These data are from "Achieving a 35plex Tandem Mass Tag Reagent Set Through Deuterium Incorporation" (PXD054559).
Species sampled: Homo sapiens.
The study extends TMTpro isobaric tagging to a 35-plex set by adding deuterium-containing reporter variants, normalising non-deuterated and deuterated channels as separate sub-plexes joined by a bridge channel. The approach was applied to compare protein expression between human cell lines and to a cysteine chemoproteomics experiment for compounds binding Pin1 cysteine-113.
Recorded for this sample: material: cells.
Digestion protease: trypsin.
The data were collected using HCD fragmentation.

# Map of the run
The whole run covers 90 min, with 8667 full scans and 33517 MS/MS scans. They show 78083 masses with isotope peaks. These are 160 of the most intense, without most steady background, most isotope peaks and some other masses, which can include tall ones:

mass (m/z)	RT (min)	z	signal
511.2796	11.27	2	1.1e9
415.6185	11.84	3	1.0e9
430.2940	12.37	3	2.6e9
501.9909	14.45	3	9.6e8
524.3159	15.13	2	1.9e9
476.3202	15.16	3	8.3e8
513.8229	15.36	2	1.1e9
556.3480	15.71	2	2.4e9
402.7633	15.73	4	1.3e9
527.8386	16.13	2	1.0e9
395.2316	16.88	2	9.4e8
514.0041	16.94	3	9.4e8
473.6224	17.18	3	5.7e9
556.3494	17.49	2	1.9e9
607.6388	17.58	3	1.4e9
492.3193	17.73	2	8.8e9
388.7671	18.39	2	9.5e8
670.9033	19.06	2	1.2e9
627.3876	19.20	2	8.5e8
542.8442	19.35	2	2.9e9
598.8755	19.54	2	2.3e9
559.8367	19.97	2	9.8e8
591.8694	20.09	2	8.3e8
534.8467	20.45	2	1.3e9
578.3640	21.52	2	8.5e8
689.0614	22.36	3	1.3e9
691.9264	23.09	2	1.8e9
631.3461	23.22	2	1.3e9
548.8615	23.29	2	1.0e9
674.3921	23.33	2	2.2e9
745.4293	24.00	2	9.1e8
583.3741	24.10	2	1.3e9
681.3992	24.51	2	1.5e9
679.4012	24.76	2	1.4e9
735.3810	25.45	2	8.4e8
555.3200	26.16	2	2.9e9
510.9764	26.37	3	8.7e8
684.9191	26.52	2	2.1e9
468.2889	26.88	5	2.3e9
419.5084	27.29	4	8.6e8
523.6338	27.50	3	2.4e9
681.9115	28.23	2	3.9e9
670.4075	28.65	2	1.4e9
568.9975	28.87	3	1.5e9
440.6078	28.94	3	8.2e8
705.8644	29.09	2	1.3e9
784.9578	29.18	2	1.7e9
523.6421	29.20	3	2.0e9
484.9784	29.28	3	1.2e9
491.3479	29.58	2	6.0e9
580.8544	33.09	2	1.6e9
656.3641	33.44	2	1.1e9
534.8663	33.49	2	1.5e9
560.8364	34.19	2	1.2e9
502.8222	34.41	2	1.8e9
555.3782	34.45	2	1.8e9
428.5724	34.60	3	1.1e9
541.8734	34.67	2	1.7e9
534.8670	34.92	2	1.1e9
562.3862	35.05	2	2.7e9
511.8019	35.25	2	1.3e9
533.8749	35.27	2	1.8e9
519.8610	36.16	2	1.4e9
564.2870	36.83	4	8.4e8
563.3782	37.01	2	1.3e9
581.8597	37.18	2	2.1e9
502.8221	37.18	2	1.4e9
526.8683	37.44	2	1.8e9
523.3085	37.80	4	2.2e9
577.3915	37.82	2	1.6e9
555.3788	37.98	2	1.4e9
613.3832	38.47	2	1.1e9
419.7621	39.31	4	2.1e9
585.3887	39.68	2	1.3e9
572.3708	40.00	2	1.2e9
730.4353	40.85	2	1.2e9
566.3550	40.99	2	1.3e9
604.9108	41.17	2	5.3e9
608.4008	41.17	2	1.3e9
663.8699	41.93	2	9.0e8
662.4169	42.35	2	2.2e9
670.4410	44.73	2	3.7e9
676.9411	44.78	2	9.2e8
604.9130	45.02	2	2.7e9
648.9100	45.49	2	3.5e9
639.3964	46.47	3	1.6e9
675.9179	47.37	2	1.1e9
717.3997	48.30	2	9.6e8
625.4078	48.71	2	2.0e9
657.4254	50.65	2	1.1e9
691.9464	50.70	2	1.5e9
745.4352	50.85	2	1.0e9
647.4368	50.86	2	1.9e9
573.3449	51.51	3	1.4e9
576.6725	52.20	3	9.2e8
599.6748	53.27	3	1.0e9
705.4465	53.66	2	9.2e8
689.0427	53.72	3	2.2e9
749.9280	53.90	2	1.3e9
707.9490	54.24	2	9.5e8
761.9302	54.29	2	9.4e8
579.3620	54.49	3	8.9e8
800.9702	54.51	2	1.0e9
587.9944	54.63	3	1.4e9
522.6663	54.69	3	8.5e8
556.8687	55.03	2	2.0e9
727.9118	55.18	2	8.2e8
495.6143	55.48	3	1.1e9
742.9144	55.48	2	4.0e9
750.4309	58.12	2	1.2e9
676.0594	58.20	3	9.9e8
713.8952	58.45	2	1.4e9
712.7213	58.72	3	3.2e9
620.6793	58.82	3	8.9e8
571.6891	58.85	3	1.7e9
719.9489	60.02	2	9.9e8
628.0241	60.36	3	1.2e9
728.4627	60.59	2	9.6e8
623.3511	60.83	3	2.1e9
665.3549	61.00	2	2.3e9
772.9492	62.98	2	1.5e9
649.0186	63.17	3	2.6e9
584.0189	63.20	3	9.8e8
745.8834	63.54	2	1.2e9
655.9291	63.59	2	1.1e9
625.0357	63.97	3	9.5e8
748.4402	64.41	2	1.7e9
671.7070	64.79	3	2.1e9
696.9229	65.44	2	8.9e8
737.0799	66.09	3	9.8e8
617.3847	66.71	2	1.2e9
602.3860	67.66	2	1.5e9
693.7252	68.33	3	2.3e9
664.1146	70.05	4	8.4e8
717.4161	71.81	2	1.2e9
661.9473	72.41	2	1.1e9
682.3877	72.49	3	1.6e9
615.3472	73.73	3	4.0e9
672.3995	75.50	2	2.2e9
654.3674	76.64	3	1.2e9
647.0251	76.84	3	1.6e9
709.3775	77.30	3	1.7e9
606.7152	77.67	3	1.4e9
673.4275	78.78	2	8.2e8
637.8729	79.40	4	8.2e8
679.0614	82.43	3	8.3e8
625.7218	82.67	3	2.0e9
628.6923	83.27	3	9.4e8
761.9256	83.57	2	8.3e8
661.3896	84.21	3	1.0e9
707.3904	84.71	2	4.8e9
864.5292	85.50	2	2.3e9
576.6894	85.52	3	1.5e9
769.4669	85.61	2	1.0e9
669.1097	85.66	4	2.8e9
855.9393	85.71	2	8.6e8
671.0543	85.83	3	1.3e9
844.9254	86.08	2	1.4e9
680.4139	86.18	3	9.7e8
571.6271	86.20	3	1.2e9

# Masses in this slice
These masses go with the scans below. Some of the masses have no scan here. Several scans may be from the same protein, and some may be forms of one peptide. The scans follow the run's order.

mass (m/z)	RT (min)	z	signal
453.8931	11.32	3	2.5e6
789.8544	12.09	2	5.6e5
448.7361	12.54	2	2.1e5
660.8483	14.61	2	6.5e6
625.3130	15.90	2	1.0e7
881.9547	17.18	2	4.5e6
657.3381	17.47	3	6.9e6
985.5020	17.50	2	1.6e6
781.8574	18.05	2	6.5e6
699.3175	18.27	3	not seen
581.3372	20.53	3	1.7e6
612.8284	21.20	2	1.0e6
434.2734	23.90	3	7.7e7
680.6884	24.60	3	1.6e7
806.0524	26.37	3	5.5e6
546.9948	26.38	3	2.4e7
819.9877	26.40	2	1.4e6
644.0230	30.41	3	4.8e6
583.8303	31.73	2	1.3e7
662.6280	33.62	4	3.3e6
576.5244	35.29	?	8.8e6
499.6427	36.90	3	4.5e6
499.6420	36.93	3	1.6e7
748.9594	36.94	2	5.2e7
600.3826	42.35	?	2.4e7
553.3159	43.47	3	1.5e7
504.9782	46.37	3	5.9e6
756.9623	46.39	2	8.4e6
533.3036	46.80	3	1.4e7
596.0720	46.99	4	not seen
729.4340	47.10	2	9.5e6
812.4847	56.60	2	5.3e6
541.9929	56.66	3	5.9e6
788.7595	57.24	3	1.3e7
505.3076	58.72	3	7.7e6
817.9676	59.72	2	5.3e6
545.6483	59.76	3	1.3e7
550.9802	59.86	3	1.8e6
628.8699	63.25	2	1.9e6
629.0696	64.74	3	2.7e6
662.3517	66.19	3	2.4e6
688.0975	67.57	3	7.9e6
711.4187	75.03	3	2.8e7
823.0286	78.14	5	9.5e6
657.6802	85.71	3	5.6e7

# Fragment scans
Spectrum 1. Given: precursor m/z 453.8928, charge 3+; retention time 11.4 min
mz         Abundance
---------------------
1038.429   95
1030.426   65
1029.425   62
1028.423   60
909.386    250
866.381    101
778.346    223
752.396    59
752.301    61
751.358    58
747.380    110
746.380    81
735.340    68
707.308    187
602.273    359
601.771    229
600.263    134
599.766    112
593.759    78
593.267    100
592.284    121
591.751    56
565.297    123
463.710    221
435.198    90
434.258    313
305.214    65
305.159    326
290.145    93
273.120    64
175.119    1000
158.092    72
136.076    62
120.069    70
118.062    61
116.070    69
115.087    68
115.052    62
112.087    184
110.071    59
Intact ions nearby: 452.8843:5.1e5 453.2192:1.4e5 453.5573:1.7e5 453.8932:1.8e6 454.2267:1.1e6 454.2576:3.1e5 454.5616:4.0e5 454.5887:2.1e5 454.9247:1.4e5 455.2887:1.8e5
Putative peptide: [TMTpro]-EMADRYDR
ID confidence: very high
From: CTP synthase 1 (CTPS1, P17812)
Assigned peaks: 112.087 imm R-NH3, 136.076 imm Y, 158.092 y1-NH3, 175.119 y1, 273.120 y2-NH3, 290.145 y2, 305.159 y4²⁺, 305.214 tag ion, 434.258 b1, 435.198 y3-H2O, 463.710 y7²⁺, 565.297 b2, 592.284 y4-NH3, 707.308 y5-NH3, 751.358 b4, 778.346 y6-NH3, 909.386 y7-NH3

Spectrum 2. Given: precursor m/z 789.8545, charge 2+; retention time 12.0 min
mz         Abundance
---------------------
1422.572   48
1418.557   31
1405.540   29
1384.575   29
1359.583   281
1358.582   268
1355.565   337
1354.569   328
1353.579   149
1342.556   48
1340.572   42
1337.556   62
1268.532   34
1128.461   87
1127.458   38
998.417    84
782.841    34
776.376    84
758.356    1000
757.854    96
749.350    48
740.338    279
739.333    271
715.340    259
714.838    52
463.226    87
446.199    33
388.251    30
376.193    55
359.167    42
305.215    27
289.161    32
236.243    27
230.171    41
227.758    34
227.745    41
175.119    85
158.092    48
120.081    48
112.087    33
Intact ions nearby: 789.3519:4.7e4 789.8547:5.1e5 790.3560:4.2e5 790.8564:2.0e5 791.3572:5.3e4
Putative peptide: [TMTpro]-M[Oxidation]EGSDFESSGGR
ID confidence: very high
From: Inhibitor of growth protein 5 (ING5, Q8WYH8)
Assigned peaks: 112.087 imm R-NH3, 120.081 imm F, 158.092 y1-NH3, 175.119 y1, 289.161 y3, 305.215 tag ion, 359.167 y4-NH3, 376.193 y4, 446.199 y5-NH3, 463.226 y5, 739.333 y7, 757.854 prec-CH4SO²⁺, 776.376 b5-CH4SO, 998.417 y10, 1127.458 y11

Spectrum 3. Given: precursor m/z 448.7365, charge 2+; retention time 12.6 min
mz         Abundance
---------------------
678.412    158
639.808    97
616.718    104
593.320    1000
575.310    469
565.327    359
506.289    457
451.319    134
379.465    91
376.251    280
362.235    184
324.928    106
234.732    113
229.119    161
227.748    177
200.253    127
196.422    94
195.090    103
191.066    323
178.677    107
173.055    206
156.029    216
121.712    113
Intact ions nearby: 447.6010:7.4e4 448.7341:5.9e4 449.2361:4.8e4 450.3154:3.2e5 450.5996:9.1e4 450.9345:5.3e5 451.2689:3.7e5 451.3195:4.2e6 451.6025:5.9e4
Putative peptide: [TMTpro]-GSGSLDG
ID confidence: low
From: NF-kappa-B inhibitor-interacting Ras-like protein 2 (NKIRAS2, Q9NYR9), if the peptide is right
Assigned peaks: 173.055 y2-H2O, 191.066 y2, 229.119 internal-LD, 362.235 b1, 506.289 b3, 565.327 a4, 575.310 b4-H2O, 593.320 b4

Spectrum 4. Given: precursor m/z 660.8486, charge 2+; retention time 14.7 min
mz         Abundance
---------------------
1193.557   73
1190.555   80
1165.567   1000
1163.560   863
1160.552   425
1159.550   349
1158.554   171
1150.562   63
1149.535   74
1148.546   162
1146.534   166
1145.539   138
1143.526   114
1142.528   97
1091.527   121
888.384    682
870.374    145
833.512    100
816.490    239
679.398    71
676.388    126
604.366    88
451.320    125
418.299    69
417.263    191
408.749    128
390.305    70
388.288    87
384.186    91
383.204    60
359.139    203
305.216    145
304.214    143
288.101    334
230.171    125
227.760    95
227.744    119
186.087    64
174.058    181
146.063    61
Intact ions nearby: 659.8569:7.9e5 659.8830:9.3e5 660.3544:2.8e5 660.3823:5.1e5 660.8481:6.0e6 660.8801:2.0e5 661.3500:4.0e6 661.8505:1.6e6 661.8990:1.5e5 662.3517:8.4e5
Putative peptide: [Acetyl]-MNAEPERK[TMTpro]
ID confidence: very high
From: Biliverdin reductase A (BLVRA, P53004)
Assigned peaks: 146.063 a1, 174.058 b1, 288.101 b2, 305.216 tag ion, 359.139 b3, 383.204 internal-PER, 408.749 y4-NH3²⁺, 417.263 y4²⁺, 451.320 y1, 816.490 y4-NH3, 833.512 y4, 870.374 b7

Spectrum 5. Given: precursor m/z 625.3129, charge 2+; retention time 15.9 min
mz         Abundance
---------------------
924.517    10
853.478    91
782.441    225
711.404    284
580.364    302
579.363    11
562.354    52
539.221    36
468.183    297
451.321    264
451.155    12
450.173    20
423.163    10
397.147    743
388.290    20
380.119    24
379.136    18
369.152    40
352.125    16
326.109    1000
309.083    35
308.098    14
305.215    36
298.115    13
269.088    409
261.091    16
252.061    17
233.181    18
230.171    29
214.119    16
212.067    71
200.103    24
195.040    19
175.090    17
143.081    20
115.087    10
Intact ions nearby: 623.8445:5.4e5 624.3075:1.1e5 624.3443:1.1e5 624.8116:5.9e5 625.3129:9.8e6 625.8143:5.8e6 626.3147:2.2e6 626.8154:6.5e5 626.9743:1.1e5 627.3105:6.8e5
Putative peptide: none found

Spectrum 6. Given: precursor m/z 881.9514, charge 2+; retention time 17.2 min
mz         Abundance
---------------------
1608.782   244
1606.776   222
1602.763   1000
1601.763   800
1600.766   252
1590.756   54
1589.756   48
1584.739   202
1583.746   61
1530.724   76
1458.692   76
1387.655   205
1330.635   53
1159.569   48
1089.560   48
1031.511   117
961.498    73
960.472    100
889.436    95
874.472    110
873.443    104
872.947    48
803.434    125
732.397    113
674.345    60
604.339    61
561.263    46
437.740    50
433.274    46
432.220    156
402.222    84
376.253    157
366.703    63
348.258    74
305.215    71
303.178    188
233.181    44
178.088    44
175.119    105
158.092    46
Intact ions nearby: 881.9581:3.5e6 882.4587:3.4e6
Putative peptide: [TMTpro]-AGGNQAASQLEEAGR
ID confidence: very high
From: Solute carrier family 38 member 10 (SLC38A10, Q9HBR0)
Assigned peaks: 158.092 y1-NH3, 175.119 y1, 303.178 y3, 305.215 tag ion, 348.258 a1, 376.253 b1, 432.220 y4, 433.274 b2, 561.263 y5, 604.339 b4, 674.345 y6, 732.397 b5, 803.434 b6, 872.947 prec-H2O²⁺, 873.443 prec-NH3²⁺, 874.472 b7, 889.436 y8, 960.472 y9, 961.498 b8, 1031.511 y10, 1089.560 b9, 1159.569 y11, 1330.635 y13, 1387.655 y14

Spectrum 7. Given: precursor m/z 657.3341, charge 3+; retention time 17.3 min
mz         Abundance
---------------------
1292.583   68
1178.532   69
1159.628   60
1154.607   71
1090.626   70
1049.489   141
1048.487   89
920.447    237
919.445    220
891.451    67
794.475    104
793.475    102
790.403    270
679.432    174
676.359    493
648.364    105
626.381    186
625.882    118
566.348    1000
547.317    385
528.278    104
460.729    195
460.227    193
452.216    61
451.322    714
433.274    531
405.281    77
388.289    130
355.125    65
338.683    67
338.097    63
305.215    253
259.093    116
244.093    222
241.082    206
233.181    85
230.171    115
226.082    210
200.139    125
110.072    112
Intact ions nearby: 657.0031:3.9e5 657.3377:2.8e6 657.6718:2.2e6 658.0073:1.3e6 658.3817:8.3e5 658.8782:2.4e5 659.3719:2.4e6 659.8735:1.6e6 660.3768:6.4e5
Putative peptide: [TMTpro]-QNENEEENLDK[TMTpro]
ID confidence: high
From: ATP-dependent RNA helicase DDX24 (DDX24, Q9GZR7)
Assigned peaks: 226.082 internal-NE-H2O, 241.082 internal-EE-H2O, 244.093 internal-NE, 259.093 internal-EE, 305.215 tag ion, 405.281 a1, 433.274 b1, 451.322 y1, 547.317 b2, 566.348 y2, 648.364 a3, 676.359 b3, 679.432 y3, 790.403 b4, 793.475 y4, 794.475 y4 M+1, 891.451 a5, 919.445 b5, 920.447 b5 M+1, 1048.487 b6

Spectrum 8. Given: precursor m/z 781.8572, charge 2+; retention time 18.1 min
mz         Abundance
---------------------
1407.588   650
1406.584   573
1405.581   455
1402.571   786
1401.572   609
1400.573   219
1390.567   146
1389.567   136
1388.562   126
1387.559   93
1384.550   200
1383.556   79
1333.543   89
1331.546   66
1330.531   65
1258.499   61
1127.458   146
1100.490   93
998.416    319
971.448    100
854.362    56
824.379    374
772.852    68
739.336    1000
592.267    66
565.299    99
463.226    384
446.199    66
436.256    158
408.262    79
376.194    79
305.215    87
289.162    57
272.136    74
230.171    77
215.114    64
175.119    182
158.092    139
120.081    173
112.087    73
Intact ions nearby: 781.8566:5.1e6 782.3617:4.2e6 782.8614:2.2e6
Relative to scan 2, the neutral mass is about 15.99 Da lighter. The peaks in common include that scan's y1, y3, y4, y5, y7, y10 and y11.
Putative peptide: [TMTpro]-MEGSDFESSGGR
ID confidence: very high
From: Inhibitor of growth protein 5 (ING5, Q8WYH8)
Assigned peaks: 112.087 imm R-NH3, 120.081 imm F, 158.092 y1-NH3, 175.119 y1, 215.114 y2-NH3, 272.136 y3-NH3, 289.162 y3, 305.215 tag ion, 376.194 y4, 408.262 a1, 436.256 b1, 446.199 y5-NH3, 463.226 y5, 565.299 b2, 592.267 y6, 739.336 y7, 772.852 prec-H2O²⁺, 824.379 b5, 854.362 y8, 971.448 b6, 998.416 y10, 1100.490 b7, 1127.458 y11

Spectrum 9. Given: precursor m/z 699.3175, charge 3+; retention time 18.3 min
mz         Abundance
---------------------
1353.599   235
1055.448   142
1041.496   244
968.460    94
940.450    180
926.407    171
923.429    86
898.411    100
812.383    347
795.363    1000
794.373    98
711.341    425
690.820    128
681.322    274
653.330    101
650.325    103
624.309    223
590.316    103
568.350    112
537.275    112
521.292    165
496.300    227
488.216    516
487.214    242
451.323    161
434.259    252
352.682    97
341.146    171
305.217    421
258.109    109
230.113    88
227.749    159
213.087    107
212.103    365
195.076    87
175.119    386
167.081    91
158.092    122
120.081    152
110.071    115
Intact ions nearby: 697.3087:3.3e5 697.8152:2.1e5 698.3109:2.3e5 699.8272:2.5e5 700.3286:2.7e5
Putative peptide: [TMTpro]-ESC[Carbamidomethyl]NMETQTSSTFNR
ID confidence: very high
From: Centriole and centriolar satellite protein OFD1 (OFD1, O75665)
Assigned peaks: 120.081 imm F, 158.092 y1-NH3, 175.119 y1, 212.103 internal-TQ-H2O, 230.113 internal-TQ, 305.217 tag ion, 434.259 b1, 521.292 b2, 537.275 y4, 624.309 y5, 653.330 a3, 681.322 b3, 711.341 y6, 794.373 y7-H2O, 795.363 b4, 812.383 y7, 898.411 a5, 923.429 y8-NH3, 926.407 b5, 940.450 y8, 1041.496 y9, 1055.448 b6

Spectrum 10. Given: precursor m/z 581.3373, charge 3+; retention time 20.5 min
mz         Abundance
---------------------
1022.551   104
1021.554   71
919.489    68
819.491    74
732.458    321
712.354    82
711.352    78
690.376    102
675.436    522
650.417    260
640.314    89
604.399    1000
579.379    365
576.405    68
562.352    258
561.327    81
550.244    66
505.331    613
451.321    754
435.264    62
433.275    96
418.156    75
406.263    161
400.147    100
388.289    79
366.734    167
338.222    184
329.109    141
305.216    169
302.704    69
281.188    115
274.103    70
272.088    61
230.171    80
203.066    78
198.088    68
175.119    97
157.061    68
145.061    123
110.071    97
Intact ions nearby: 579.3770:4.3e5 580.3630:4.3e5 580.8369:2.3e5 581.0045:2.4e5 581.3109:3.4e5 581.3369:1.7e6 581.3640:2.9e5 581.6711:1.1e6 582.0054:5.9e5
Putative peptide: [TMTpro]-TVVAGSSDAAQK[TMTpro]
ID confidence: very high
From: Putative hydrolase DDAH2 (DDAH2, O95865)
Assigned peaks: 145.061 internal-GS, 203.066 internal-SD, 274.103 internal-SDA, 305.216 tag ion, 406.263 b1, 451.321 y1, 505.331 b2, 562.352 y2-NH3, 576.405 a3, 579.379 y2, 604.399 b3, 650.417 y3, 675.436 b4, 732.458 b5, 819.491 b6, 1021.554 b8

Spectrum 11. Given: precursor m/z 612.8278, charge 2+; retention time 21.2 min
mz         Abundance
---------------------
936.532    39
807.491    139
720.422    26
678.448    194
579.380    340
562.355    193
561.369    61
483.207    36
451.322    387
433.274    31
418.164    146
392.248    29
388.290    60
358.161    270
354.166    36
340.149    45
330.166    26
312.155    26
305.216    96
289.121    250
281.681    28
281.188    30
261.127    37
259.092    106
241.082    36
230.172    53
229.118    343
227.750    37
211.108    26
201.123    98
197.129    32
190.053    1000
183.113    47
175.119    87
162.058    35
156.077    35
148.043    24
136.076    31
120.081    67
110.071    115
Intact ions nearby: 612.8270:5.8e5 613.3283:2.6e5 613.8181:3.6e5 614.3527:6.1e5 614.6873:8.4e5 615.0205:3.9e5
Putative peptide: [Acetyl]-M[Oxidation]VEEVQK[TMTpro]
ID confidence: very high
From: Pleiotropic regulator 1 (PLRG1, O43660)
Assigned peaks: 162.058 a1, 190.053 b1, 201.123 internal-VE-CO, 211.108 internal-VE-H2O, 229.118 internal-VE, 241.082 internal-EE-H2O, 259.092 internal-EE, 261.127 a2, 289.121 b2, 305.216 tag ion, 340.149 internal-VEE-H2O, 354.166 b3-CH4SO, 358.161 internal-VEE, 418.164 b3, 451.322 y1, 483.207 b4-CH4SO, 561.369 y2-H2O, 562.355 y2-NH3, 579.380 y2, 678.448 y3, 807.491 y4, 936.532 y5

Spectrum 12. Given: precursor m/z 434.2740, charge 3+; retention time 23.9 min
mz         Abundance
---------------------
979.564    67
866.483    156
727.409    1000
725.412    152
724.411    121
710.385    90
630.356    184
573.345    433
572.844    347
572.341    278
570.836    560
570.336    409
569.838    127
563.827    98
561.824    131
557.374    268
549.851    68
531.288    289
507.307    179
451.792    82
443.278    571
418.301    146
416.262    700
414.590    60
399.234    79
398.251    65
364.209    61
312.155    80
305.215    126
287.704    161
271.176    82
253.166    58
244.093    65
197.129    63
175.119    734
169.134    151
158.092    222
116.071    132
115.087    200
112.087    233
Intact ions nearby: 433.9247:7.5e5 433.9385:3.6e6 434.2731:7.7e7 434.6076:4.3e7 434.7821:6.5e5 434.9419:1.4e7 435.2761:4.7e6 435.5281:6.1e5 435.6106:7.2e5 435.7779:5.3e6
Putative peptide: [TMTpro]-LRPVDQLR
ID confidence: very high
From: Nuclear pore complex protein Nup155 (NUP155, O75694)
Assigned peaks: 112.087 imm R-NH3, 158.092 y1-NH3, 169.134 internal-PV-CO, 175.119 y1, 197.129 internal-PV, 244.093 internal-DQ, 271.176 y2-NH3, 287.704 b2²⁺, 305.215 tag ion, 312.155 internal-PVD, 364.209 y6²⁺, 398.251 y3-H2O, 399.234 y3-NH3, 416.262 y3, 418.301 b1, 443.278 b5²⁺, 507.307 b6²⁺, 531.288 y4, 557.374 b2-NH3, 630.356 y5, 710.385 y6-NH3, 727.409 y6, 866.483 y7-NH3

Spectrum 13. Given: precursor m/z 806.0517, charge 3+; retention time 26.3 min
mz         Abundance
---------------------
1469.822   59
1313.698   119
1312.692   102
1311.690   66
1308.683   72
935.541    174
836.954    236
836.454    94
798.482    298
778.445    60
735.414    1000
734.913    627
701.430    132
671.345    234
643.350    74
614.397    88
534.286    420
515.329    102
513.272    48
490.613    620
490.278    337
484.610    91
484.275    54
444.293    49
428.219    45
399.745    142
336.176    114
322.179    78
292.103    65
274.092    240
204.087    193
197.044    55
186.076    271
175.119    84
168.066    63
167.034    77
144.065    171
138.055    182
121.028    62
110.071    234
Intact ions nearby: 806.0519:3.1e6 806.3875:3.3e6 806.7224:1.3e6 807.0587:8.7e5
Putative peptide: [TMTpro]-GGDHPS[Glycan:O-HexNAc1Hex1NeuAc2]VAVGIR
ID confidence: high
From: Alpha-1,6-mannosyl-glycoprotein 2-beta-N-acetylglucosaminyltransferase (MGAT2, Q10469)
Assigned peaks: 110.071 imm H, 138.055 HexNAc fragment, 144.065 HexNAc fragment, 168.066 HexNAc-2H2O, 175.119 y1, 186.076 HexNAc-H2O, 204.087 HexNAc, 274.092 NeuAc-H2O, 292.103 NeuAc, 336.176 b4²⁺, 399.745 y8²⁺, 428.219 b6²⁺, 444.293 y4, 490.278 Y0³⁺, 513.272 b8²⁺, 515.329 y5, 534.286 b3, 614.397 y6, 643.350 a4, 671.345 b4, 701.430 y7, 734.913 Y0²⁺, 735.414 Y0²⁺ M+1, 798.482 y8, 836.454 Y1²⁺, 935.541 y9

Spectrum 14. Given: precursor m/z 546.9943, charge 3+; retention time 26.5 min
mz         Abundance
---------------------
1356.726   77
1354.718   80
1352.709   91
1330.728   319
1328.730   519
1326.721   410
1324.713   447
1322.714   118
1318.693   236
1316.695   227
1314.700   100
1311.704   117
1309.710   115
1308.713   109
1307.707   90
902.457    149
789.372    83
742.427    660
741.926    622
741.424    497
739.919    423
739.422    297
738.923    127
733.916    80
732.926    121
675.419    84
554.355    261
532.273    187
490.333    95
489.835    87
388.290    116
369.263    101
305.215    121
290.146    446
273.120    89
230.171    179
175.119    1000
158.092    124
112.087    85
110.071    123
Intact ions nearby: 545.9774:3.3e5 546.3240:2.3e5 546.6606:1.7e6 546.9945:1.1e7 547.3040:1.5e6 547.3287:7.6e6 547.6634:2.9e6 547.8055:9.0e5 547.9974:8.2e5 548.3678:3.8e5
Putative peptide: [TMTpro]-K[TMTpro]LQEIEDR
ID confidence: very high
From: Coiled-coil domain-containing protein 117 (CCDC117, Q8IWD4)
Assigned peaks: 112.087 imm R-NH3, 158.092 y1-NH3, 175.119 y1, 273.120 y2-NH3, 290.146 y2, 305.215 tag ion, 369.263 b1²⁺, 489.835 b3²⁺, 490.333 b3²⁺ M+1, 532.273 y4, 554.355 b4²⁺, 675.419 b6²⁺, 732.926 b7²⁺, 789.372 y6, 902.457 y7

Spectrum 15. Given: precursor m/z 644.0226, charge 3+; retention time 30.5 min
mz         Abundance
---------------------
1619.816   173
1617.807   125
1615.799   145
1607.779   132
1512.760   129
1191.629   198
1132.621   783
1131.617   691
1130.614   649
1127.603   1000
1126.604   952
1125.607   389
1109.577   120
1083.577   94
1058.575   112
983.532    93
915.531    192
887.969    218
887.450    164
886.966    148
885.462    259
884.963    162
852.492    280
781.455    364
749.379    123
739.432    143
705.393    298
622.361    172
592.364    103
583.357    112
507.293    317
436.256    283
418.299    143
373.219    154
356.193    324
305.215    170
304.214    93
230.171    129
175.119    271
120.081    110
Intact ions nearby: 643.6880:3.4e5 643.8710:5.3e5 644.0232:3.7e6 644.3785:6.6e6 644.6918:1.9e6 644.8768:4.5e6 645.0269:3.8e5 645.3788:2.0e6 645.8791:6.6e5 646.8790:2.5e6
Putative peptide: [TMTpro]-ISSFPNEEDRK[TMTpro]
ID confidence: high
From: DNA polymerase kappa (POLK, Q9UBT6)
Assigned peaks: 120.081 imm F, 304.214 y2²⁺, 305.215 tag ion, 418.299 b1, 592.364 b3, 739.432 b4, 1191.629 y7, 1512.760 y10
Another precursor seems to contribute: [TMTpro]-MAPTPIPTR, 2+, precursor 644.38. Ions: 175.119 y1, 373.219 y3, 507.293 b2, 583.357 y5, 705.393 b4, 781.455 y7, 852.492 y8, 915.531 b6

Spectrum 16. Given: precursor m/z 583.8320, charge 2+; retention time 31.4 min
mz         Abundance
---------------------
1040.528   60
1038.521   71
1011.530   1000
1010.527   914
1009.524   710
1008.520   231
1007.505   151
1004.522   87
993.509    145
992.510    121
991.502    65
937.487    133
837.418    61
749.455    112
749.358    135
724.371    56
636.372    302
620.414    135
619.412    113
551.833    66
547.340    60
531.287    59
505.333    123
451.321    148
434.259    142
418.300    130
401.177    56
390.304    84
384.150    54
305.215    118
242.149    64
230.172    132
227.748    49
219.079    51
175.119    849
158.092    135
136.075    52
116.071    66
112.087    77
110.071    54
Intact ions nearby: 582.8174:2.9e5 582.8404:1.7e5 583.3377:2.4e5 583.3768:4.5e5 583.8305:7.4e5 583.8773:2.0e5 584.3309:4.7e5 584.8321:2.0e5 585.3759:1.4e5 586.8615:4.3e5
Putative peptide: [TMTpro]-ISMIQDR
ID confidence: very high
From: SLIT and NTRK-like protein 5 (SLITRK5, O94991)
Assigned peaks: 112.087 imm R-NH3, 158.092 y1-NH3, 175.119 y1, 305.215 tag ion, 390.304 a1, 401.177 y3-NH3, 418.300 b1, 505.333 b2, 531.287 y4, 636.372 b3, 749.358 y6, 749.455 b4

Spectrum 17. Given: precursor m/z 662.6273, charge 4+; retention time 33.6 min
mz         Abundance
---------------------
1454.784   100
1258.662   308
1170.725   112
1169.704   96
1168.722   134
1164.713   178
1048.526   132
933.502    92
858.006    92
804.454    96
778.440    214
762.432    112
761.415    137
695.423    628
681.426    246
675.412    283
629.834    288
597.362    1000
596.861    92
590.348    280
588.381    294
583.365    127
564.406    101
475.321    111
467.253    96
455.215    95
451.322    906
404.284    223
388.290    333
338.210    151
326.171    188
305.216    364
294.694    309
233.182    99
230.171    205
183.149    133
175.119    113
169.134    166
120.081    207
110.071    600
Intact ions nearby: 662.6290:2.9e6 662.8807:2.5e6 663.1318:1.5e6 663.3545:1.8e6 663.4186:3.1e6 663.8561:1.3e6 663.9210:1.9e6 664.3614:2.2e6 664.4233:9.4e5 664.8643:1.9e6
Putative peptide: [TMTpro]-VADNGK[TMTpro]PVPLDEESHK[TMTpro]
ID confidence: very high
From: Pleiotropic regulator 1 (PLRG1, O43660)
Assigned peaks: 110.071 imm H, 294.694 y2²⁺, 305.216 tag ion, 326.171 internal-PLD, 338.210 y3²⁺, 404.284 b1, 451.322 y1, 455.215 internal-PLDE, 467.253 y5²⁺, 475.321 b2, 588.381 y2, 590.348 b3, 597.362 b6²⁺, 629.834 y8²⁺, 675.412 y3, 695.423 b8²⁺, 761.415 b5, 804.454 y4, 858.006 b11²⁺, 933.502 y5, 1048.526 y6, 1258.662 y8, 1454.784 y10

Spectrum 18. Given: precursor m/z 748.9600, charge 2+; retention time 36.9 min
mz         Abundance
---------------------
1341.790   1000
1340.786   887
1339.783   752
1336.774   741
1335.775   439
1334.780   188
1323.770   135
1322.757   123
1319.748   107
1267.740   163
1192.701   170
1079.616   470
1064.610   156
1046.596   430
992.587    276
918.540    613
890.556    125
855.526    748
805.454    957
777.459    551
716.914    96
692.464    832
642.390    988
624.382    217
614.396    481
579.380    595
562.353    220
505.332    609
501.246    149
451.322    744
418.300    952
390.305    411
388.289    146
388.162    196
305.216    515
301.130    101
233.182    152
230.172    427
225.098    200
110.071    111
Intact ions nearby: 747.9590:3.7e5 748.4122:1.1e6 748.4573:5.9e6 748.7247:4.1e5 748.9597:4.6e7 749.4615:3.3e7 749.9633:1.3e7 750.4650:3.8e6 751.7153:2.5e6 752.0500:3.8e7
Putative peptide: [TMTpro]-LSHYLQK[TMTpro]
ID confidence: very high
From: CTP synthase 1 (CTPS1, P17812)
Assigned peaks: 110.071 imm H, 225.098 internal-SH, 301.130 internal-HY, 305.216 tag ion, 388.162 internal-SHY, 390.305 a1, 418.300 b1, 451.322 y1, 501.246 internal-SHYL, 505.332 b2, 562.353 y2-NH3, 579.380 y2, 614.396 a3, 624.382 b3-H2O, 642.390 b3, 692.464 y3, 777.459 a4, 805.454 b4, 855.526 y4, 918.540 b5, 992.587 y5, 1046.596 b6, 1079.616 y6

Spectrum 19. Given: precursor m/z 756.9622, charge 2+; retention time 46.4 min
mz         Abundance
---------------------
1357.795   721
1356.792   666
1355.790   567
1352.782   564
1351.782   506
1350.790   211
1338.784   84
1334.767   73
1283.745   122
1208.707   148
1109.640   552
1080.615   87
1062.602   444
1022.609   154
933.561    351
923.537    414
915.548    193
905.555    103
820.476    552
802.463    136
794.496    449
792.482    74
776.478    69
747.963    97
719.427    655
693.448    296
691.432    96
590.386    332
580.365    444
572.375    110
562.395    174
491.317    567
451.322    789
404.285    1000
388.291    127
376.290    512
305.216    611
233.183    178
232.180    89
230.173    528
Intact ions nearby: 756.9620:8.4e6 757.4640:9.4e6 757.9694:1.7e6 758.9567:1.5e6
Putative peptide: [TMTpro]-VSVETLEK[TMTpro]
ID confidence: very high
From: Protein diaphanous homolog 3 (DIAPH3, Q9NSV4)
Assigned peaks: 305.216 tag ion, 376.290 a1, 404.285 b1, 451.322 y1, 491.317 b2, 562.395 a3, 572.375 b3-H2O, 580.365 y2, 590.386 b3, 691.432 a4, 693.448 y3, 719.427 b4, 747.963 prec-H2O²⁺, 792.482 a5, 794.496 y4, 802.463 b5-H2O, 820.476 b5, 915.548 b6-H2O, 923.537 y5, 933.561 b6, 1022.609 y6, 1062.602 b7, 1109.640 y7

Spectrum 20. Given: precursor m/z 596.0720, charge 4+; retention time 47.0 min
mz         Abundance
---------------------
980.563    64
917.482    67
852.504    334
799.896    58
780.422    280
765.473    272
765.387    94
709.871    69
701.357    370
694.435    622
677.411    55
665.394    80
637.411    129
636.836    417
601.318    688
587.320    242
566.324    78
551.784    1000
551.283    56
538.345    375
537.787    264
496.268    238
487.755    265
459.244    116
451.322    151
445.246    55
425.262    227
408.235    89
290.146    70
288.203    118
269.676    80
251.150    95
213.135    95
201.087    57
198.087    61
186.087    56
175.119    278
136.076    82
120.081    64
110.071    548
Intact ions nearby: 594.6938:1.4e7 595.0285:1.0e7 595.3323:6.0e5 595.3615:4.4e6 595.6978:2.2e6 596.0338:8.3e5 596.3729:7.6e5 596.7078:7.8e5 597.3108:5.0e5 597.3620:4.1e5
Putative peptide: [TMTpro]-GFGVDHGQVAEQSAGVLHLR
ID confidence: very high
From: Malonyl-CoA decarboxylase, mitochondrial (MLYCD, O95822)
Assigned peaks: 110.071 imm H, 120.081 imm F, 175.119 y1, 186.087 internal-GQ, 201.087 internal-AE, 213.135 y3²⁺, 251.150 internal-LH, 269.676 y4²⁺, 288.203 y2, 408.235 y3-NH3, 425.262 y3, 459.244 b6²⁺, 487.755 b7²⁺, 538.345 y4, 551.784 b8²⁺, 566.324 b3, 601.318 b9²⁺, 636.836 b10²⁺, 637.411 y5, 665.394 b4, 677.411 y6-NH3, 694.435 y6, 701.357 b11²⁺, 765.387 b12²⁺, 765.473 y7, 780.422 b5, 799.896 b13-H2O²⁺, 852.504 y8, 917.482 b6, 980.563 y9

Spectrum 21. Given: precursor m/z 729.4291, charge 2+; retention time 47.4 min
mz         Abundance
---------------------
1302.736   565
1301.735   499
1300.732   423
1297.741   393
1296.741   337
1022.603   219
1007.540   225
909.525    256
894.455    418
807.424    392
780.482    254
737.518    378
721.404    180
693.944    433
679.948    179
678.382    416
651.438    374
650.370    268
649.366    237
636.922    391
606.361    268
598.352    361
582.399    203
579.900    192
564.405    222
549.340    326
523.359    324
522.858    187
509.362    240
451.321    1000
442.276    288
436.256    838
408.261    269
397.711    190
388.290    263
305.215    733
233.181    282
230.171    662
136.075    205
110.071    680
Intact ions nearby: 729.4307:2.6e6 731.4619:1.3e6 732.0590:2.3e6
Putative peptide: [TMTpro]-MIEESLK[TMTpro]
ID confidence: very high
From: Centriole and centriolar satellite protein OFD1 (OFD1, O75665)
Assigned peaks: 305.215 tag ion, 408.261 a1, 436.256 b1, 451.321 y1, 549.340 b2, 564.405 y2, 651.438 y3, 678.382 b3, 780.482 y4, 807.424 b4, 894.455 b5, 909.525 y5, 1007.540 b6, 1022.603 y6

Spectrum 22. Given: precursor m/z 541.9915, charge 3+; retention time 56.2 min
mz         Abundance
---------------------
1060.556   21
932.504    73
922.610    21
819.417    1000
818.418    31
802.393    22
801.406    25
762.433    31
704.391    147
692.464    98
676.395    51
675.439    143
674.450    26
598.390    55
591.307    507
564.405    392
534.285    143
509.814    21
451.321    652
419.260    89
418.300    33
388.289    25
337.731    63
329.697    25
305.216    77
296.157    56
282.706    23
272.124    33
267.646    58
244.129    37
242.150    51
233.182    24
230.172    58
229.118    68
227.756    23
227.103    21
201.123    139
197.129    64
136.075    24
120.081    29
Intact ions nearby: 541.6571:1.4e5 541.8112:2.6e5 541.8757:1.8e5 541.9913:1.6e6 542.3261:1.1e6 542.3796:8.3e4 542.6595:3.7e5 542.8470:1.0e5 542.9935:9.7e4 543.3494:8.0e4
Putative peptide: [TMTpro]-NDGLDIQLK[TMTpro]
ID confidence: very high
From: Protein diaphanous homolog 3 (DIAPH3, Q9NSV4)
Assigned peaks: 201.123 internal-LD-CO, 229.118 internal-LD, 242.150 internal-IQ, 282.706 y2²⁺, 305.216 tag ion, 419.260 b1, 451.321 y1, 534.285 b2, 564.405 y2, 591.307 b3, 674.450 y3-H2O, 675.439 y3-NH3, 676.395 a4, 692.464 y3, 704.391 b4, 801.406 b5-H2O, 802.393 b5-NH3, 819.417 b5, 932.504 b6, 1060.556 b7

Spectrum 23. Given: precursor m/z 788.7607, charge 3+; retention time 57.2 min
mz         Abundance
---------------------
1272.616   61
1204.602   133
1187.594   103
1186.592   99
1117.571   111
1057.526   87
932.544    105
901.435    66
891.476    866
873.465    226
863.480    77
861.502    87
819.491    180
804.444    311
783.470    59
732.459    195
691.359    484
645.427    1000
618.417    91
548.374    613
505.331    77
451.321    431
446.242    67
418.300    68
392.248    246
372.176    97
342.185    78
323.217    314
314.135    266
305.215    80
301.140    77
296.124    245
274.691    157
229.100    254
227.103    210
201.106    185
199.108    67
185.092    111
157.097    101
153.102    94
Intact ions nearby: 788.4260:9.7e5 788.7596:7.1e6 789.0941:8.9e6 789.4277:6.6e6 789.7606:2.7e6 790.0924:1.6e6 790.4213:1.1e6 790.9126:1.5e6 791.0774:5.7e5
Putative peptide: [TMTpro]-SPSDLSPESPMLSSPPK[TMTpro]
ID confidence: very high
From: Stathmin-3 (STMN3, Q9NZ72)
Assigned peaks: 157.097 internal-PS-CO, 185.092 internal-PS, 199.108 internal-PE-CO, 201.106 internal-PM-CO, 227.103 internal-PE, 229.100 internal-PM, 274.691 y2²⁺, 296.124 internal-SPE-H2O, 305.215 tag ion, 314.135 internal-SPE, 323.217 y3²⁺, 342.185 internal-PML, 392.248 b1, 451.321 y1, 548.374 y2, 645.427 y3, 691.359 b4, 732.459 y4, 804.444 b5, 819.491 y5, 863.480 a6, 873.465 b6-H2O, 891.476 b6, 1117.571 b8, 1186.592 b9-H2O, 1187.594 b9-H2O M+1, 1204.602 b9

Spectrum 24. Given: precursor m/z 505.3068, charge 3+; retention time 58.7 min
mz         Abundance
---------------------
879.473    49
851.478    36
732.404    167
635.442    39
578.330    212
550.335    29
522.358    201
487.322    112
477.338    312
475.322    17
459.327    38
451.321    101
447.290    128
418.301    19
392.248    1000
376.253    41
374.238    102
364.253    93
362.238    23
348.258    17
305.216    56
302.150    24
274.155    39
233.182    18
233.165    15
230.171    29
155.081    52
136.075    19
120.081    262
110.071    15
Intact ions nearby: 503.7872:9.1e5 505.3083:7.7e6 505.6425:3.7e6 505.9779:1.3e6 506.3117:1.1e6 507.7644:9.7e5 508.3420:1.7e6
Putative peptide: [TMTpro]-AAMPGFIAK[TMTpro]
ID confidence: very high
From: DNA polymerase kappa (POLK, Q9UBT6)
Assigned peaks: 120.081 imm F, 302.150 internal-PGF, 305.216 tag ion, 348.258 a1, 376.253 b1, 447.290 b2, 451.321 y1, 522.358 y2, 550.335 a3, 578.330 b3, 635.442 y3, 732.404 b5, 851.478 a6, 879.473 b6

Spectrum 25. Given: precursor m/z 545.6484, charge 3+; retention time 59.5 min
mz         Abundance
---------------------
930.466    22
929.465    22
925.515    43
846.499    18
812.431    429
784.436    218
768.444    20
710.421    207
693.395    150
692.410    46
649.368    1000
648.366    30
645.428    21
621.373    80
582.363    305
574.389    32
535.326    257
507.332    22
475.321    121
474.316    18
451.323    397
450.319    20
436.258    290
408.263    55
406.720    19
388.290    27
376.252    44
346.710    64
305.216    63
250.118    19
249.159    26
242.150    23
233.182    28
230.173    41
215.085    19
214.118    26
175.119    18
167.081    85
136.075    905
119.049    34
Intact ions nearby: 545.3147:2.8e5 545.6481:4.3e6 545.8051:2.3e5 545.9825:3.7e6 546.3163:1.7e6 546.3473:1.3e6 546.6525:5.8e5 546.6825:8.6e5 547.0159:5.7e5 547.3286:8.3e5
Putative peptide: [TMTpro]-MVNYIQMK[TMTpro]
ID confidence: very high
From: Twinfilin-2 (TWF2, Q6IBS0)
Assigned peaks: 136.075 imm Y, 214.118 internal-VN, 242.150 internal-IQ, 305.216 tag ion, 408.263 a1, 436.258 b1, 451.323 y1, 507.332 a2, 535.326 b2, 582.363 y2, 621.373 a3, 649.368 b3, 692.410 y3-H2O, 693.395 y3-NH3, 710.421 y3, 784.436 a4, 812.431 b4, 925.515 b5

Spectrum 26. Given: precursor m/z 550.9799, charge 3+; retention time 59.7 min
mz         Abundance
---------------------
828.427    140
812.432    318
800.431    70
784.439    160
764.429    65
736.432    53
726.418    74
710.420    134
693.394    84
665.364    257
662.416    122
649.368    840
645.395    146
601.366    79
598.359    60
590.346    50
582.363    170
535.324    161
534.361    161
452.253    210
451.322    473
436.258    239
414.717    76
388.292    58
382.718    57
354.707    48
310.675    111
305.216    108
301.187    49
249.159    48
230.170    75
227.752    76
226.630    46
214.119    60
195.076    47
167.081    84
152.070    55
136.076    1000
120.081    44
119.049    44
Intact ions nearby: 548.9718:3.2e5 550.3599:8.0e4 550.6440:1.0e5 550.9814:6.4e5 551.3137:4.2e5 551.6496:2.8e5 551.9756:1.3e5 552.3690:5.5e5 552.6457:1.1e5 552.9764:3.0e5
Against scan 25, the neutral mass is about 15.99 Da heavier. The peaks in common include that scan's y1, y2 and y3. Moved by the same mass: that scan's b1 to 452.253, b3 to 665.364, b4 to 828.427.
Putative peptide: [TMTpro]-M[Oxidation]VNYIQMK[TMTpro]
ID confidence: high
From: Twinfilin-2 (TWF2, Q6IBS0)
Assigned peaks: 136.076 imm Y, 214.119 internal-VN, 305.216 tag ion, 451.322 y1, 452.253 b1, 582.363 y2, 601.366 b3-CH4SO, 665.364 b3, 693.394 y3-NH3, 710.420 y3, 764.429 b4-CH4SO, 800.431 a4, 828.427 b4

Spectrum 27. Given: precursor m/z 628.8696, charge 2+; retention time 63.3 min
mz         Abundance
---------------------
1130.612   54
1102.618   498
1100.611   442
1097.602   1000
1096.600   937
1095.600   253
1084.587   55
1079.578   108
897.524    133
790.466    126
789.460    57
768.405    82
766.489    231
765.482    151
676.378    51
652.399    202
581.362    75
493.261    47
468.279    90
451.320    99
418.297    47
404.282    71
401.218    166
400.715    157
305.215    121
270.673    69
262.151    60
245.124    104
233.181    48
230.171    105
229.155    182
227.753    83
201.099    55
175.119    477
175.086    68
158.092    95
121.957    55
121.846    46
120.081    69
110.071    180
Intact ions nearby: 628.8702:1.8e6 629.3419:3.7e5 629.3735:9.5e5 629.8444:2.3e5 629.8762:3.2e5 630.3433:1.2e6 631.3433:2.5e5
Putative peptide: [TMTpro]-YLALMVSR
ID confidence: high
Assigned peaks: 158.092 y1-NH3, 175.119 y1, 245.124 y2-NH3, 262.151 y2, 305.215 tag ion, 468.279 b1, 581.362 b2, 652.399 b3, 676.378 y6, 765.482 b4, 789.460 y7

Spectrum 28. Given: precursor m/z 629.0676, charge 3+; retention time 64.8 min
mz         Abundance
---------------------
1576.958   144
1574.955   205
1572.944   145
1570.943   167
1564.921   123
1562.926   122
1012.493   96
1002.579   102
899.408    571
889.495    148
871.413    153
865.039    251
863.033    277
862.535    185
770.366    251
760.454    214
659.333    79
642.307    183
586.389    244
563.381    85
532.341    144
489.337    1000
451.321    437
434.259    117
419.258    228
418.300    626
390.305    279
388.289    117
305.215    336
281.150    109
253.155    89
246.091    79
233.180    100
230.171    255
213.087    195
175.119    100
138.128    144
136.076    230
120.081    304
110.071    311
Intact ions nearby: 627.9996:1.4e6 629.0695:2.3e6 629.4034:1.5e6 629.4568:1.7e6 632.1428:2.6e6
Putative peptide: [TMTpro]-NILDELK[TMTpro]K[TMTpro]
ID confidence: high
Other candidates: [TMTpro]-NILDEIK[TMTpro]K[TMTpro] - very low
Leucine and isoleucine cannot be told apart here.
From: ASNSD1 upstream open reading frame protein (ASDURF, L0R819) (or a close relative)
Assigned peaks (best match): 305.215 tag ion, 419.258 b1, 451.321 y1, 532.341 b2, 563.381 y4²⁺, 760.454 b4, 889.495 b5, 1002.579 b6

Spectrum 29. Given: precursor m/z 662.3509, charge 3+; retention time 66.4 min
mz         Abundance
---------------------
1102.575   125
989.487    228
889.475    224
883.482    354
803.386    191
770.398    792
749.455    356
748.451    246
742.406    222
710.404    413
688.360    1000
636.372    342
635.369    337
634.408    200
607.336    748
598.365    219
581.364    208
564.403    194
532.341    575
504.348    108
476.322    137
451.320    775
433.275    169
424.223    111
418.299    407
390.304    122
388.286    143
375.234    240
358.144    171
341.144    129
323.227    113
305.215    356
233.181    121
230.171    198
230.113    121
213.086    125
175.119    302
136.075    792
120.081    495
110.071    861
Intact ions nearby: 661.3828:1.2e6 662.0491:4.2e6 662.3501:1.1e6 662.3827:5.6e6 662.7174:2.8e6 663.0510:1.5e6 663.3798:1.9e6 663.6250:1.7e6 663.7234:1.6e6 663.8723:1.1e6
Putative peptide: [TMTpro]-TSNYLISVDPTDLSR
ID confidence: high
From: Tubby protein homolog (TUB, P50607)
Assigned peaks: 136.075 imm Y, 175.119 y1, 305.215 tag ion, 375.234 y3, 607.336 b3, 688.360 y6, 742.406 a4, 770.398 b4, 803.386 y7, 883.482 b5, 989.487 y9, 1102.575 y10

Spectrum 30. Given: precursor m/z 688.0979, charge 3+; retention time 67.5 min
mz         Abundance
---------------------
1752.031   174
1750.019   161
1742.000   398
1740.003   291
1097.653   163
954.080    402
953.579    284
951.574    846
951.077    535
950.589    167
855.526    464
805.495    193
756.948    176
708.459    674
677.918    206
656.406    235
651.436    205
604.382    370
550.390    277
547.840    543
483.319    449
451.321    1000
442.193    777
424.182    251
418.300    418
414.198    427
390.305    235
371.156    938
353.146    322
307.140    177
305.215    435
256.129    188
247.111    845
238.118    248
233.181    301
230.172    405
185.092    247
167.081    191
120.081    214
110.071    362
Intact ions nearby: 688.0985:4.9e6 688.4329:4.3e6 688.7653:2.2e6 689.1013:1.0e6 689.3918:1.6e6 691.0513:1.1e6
Putative peptide: [TMTpro]-IK[TMTpro]DELFGTVK[TMTpro]
ID confidence: very high
From: Twinfilin-2 (TWF2, Q6IBS0)
Assigned peaks: 120.081 imm F, 305.215 tag ion, 390.305 a1, 418.300 b1, 451.321 y1, 483.319 b3²⁺, 547.840 b4²⁺, 550.390 y2, 604.382 b5²⁺, 651.436 y3, 677.918 b6²⁺, 708.459 y4, 756.948 b8²⁺, 855.526 y5, 1097.653 y7

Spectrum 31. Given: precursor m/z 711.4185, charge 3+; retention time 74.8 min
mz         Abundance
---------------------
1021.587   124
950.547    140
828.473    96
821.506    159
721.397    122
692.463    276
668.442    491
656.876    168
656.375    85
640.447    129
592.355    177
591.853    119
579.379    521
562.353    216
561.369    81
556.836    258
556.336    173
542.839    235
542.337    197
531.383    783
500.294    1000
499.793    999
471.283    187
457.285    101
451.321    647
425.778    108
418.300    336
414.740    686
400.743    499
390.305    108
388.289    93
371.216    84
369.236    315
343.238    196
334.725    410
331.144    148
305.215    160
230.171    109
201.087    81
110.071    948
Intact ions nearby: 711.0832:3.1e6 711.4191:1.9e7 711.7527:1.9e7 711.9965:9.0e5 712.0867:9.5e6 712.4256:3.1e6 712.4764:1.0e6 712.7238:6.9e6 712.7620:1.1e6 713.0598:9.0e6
Putative peptide: [TMTpro]-ILHC[Carbamidomethyl]LGLAEEIQK[TMTpro]
ID confidence: very high
From: Biliverdin reductase A (BLVRA, P53004)
Assigned peaks: 110.071 imm H, 201.087 internal-AE, 305.215 tag ion, 331.144 internal-C[Carbamidomethyl]LG, 334.725 b3²⁺, 390.305 a1, 414.740 b4²⁺, 418.300 b1, 451.321 y1, 471.283 b5²⁺, 499.793 b6²⁺, 500.294 b6²⁺ M+1, 531.383 b2, 556.336 b7²⁺, 561.369 y2-H2O, 562.353 y2-NH3, 579.379 y2, 591.853 b8²⁺, 640.447 a3, 656.375 b9²⁺, 668.442 b3, 692.463 y3, 821.506 y4, 828.473 b4, 950.547 y5, 1021.587 y6

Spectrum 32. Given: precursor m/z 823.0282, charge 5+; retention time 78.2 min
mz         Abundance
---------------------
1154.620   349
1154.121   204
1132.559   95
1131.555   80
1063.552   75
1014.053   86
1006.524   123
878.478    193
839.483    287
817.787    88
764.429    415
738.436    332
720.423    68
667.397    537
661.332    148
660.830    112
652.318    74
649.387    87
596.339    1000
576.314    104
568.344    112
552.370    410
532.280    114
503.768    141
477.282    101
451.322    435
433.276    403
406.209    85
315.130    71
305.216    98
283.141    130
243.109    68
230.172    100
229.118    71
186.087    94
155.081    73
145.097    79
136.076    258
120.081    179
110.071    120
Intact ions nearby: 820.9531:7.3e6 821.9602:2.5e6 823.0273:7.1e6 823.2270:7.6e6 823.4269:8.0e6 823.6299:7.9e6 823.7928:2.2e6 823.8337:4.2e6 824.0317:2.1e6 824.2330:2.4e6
Putative peptide: [TMTpro]-QYPANQGQEVEYFVAGTHPYPPGPGVALTADTK[TMTpro]
ID confidence: high
From: Pleiotropic regulator 1 (PLRG1, O43660)
Assigned peaks: 110.071 imm H, 120.081 imm F, 136.076 imm Y, 155.081 internal-PG, 186.087 internal-AN, 229.118 internal-EV, 243.109 internal-NQ, 283.141 internal-PAN, 305.216 tag ion, 315.130 internal-GQE, 406.209 internal-PPGPG, 433.276 b1, 451.322 y1, 552.370 y2, 568.344 a2, 596.339 b2, 649.387 y3-H2O, 667.397 y3, 720.423 y4-H2O, 738.436 y4, 764.429 b4, 839.483 y5, 878.478 b5, 1006.524 b6, 1063.552 b7

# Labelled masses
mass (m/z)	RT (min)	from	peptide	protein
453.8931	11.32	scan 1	[TMTpro]-EMADRYDR	CTPS1
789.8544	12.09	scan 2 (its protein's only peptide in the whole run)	[TMTpro]-M[Oxidation]EGSDFESSGGR	ING5 (rests on one peptide)
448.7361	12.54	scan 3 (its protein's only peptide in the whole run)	[TMTpro]-GSGSLDG (only a guess)	NKIRAS2, if the peptide is right (rests on one peptide)
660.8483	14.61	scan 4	[Acetyl]-MNAEPERK[TMTpro]	BLVRA
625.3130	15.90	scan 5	not assigned	-
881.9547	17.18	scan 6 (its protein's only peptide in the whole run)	[TMTpro]-AGGNQAASQLEEAGR	SLC38A10 (rests on one peptide)
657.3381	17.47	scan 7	[TMTpro]-QNENEEENLDK[TMTpro]	DDX24
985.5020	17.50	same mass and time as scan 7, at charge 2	[TMTpro]-QNENEEENLDK[TMTpro]	DDX24
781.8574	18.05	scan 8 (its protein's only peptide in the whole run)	[TMTpro]-MEGSDFESSGGR	ING5 (rests on one peptide)
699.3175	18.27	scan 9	[TMTpro]-ESC[Carbamidomethyl]NMETQTSSTFNR	OFD1
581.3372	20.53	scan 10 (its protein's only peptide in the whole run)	[TMTpro]-TVVAGSSDAAQK[TMTpro]	DDAH2 (rests on one peptide)
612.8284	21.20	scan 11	[Acetyl]-M[Oxidation]VEEVQK[TMTpro]	PLRG1
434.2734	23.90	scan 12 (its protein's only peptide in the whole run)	[TMTpro]-LRPVDQLR	NUP155 (rests on one peptide)
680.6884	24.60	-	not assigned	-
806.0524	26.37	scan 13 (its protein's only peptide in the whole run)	[TMTpro]-GGDHPS[Glycan:O-HexNAc1Hex1NeuAc2]VAVGIR	MGAT2 (rests on one peptide)
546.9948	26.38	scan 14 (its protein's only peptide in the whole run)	[TMTpro]-K[TMTpro]LQEIEDR	CCDC117 (rests on one peptide)
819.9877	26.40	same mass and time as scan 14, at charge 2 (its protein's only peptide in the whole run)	[TMTpro]-K[TMTpro]LQEIEDR	CCDC117 (rests on one peptide)
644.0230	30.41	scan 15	[TMTpro]-ISSFPNEEDRK[TMTpro]	POLK
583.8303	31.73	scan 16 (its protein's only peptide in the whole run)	[TMTpro]-ISMIQDR	SLITRK5 (rests on one peptide)
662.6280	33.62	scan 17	[TMTpro]-VADNGK[TMTpro]PVPLDEESHK[TMTpro]	PLRG1
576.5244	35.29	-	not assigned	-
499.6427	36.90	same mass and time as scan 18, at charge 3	[TMTpro]-LSHYLQK[TMTpro]	CTPS1
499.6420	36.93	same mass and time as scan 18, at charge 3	[TMTpro]-LSHYLQK[TMTpro]	CTPS1
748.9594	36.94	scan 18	[TMTpro]-LSHYLQK[TMTpro]	CTPS1
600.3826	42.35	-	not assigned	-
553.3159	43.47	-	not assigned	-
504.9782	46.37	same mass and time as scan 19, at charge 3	[TMTpro]-VSVETLEK[TMTpro]	DIAPH3
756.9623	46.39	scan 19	[TMTpro]-VSVETLEK[TMTpro]	DIAPH3
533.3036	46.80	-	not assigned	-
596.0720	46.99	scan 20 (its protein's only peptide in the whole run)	[TMTpro]-GFGVDHGQVAEQSAGVLHLR	MLYCD (rests on one peptide)
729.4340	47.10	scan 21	[TMTpro]-MIEESLK[TMTpro]	OFD1
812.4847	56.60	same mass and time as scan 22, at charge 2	[TMTpro]-NDGLDIQLK[TMTpro]	DIAPH3
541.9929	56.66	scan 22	[TMTpro]-NDGLDIQLK[TMTpro]	DIAPH3
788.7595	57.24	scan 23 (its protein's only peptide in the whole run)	[TMTpro]-SPSDLSPESPMLSSPPK[TMTpro]	STMN3 (rests on one peptide)
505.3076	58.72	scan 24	[TMTpro]-AAMPGFIAK[TMTpro]	POLK
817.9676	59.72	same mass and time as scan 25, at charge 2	[TMTpro]-MVNYIQMK[TMTpro]	TWF2
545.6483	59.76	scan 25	[TMTpro]-MVNYIQMK[TMTpro]	TWF2
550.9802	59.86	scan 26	[TMTpro]-M[Oxidation]VNYIQMK[TMTpro]	TWF2
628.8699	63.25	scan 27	[TMTpro]-YLALMVSR	-
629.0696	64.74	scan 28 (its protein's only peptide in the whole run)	[TMTpro]-NILDELK[TMTpro]K[TMTpro]	ASDURF (or a close relative) (rests on one peptide)
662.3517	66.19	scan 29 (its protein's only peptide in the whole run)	[TMTpro]-TSNYLISVDPTDLSR	TUB (rests on one peptide)
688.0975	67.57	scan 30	[TMTpro]-IK[TMTpro]DELFGTVK[TMTpro]	TWF2
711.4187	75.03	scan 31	[TMTpro]-ILHC[Carbamidomethyl]LGLAEEIQK[TMTpro]	BLVRA
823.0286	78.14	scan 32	[TMTpro]-QYPANQGQEVEYFVAGTHPYPPGPGVALTADTK[TMTpro]	PLRG1
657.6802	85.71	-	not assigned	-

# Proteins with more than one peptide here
- Scans 1 and 18: 2 peptides of CTP synthase 1 (CTPS1, P17812). These scans cover residues 287-294 and 551-557 of its 591 residues.
- Scans 4 and 31: 2 peptides of Biliverdin reductase A (BLVRA, P53004). These scans cover residues 1-8 and 278-290 of its 296 residues.
- Scans 9 and 21: 2 peptides of Centriole and centriolar satellite protein OFD1 (OFD1, O75665). These scans cover residues 155-169 and 921-927 of its 1012 residues.
- Scans 11, 17 and 32: 3 peptides of Pleiotropic regulator 1 (PLRG1, O43660). These scans cover residues 1-7, 26-41 and 81-113 of its 514 residues.
- Scans 15 and 24: 2 peptides of DNA polymerase kappa (POLK, Q9UBT6). These scans cover residues 150-158 and 513-523 of its 870 residues.
- Scans 19 and 22: 2 peptides of Protein diaphanous homolog 3 (DIAPH3, Q9NSV4). These scans cover residues 382-390 and 913-920 of its 1193 residues.
- Scans 25, 26 and 30: 2 peptides of Twinfilin-2 (TWF2, Q6IBS0). These scans cover residues 117-126 and 197-204 of its 349 residues.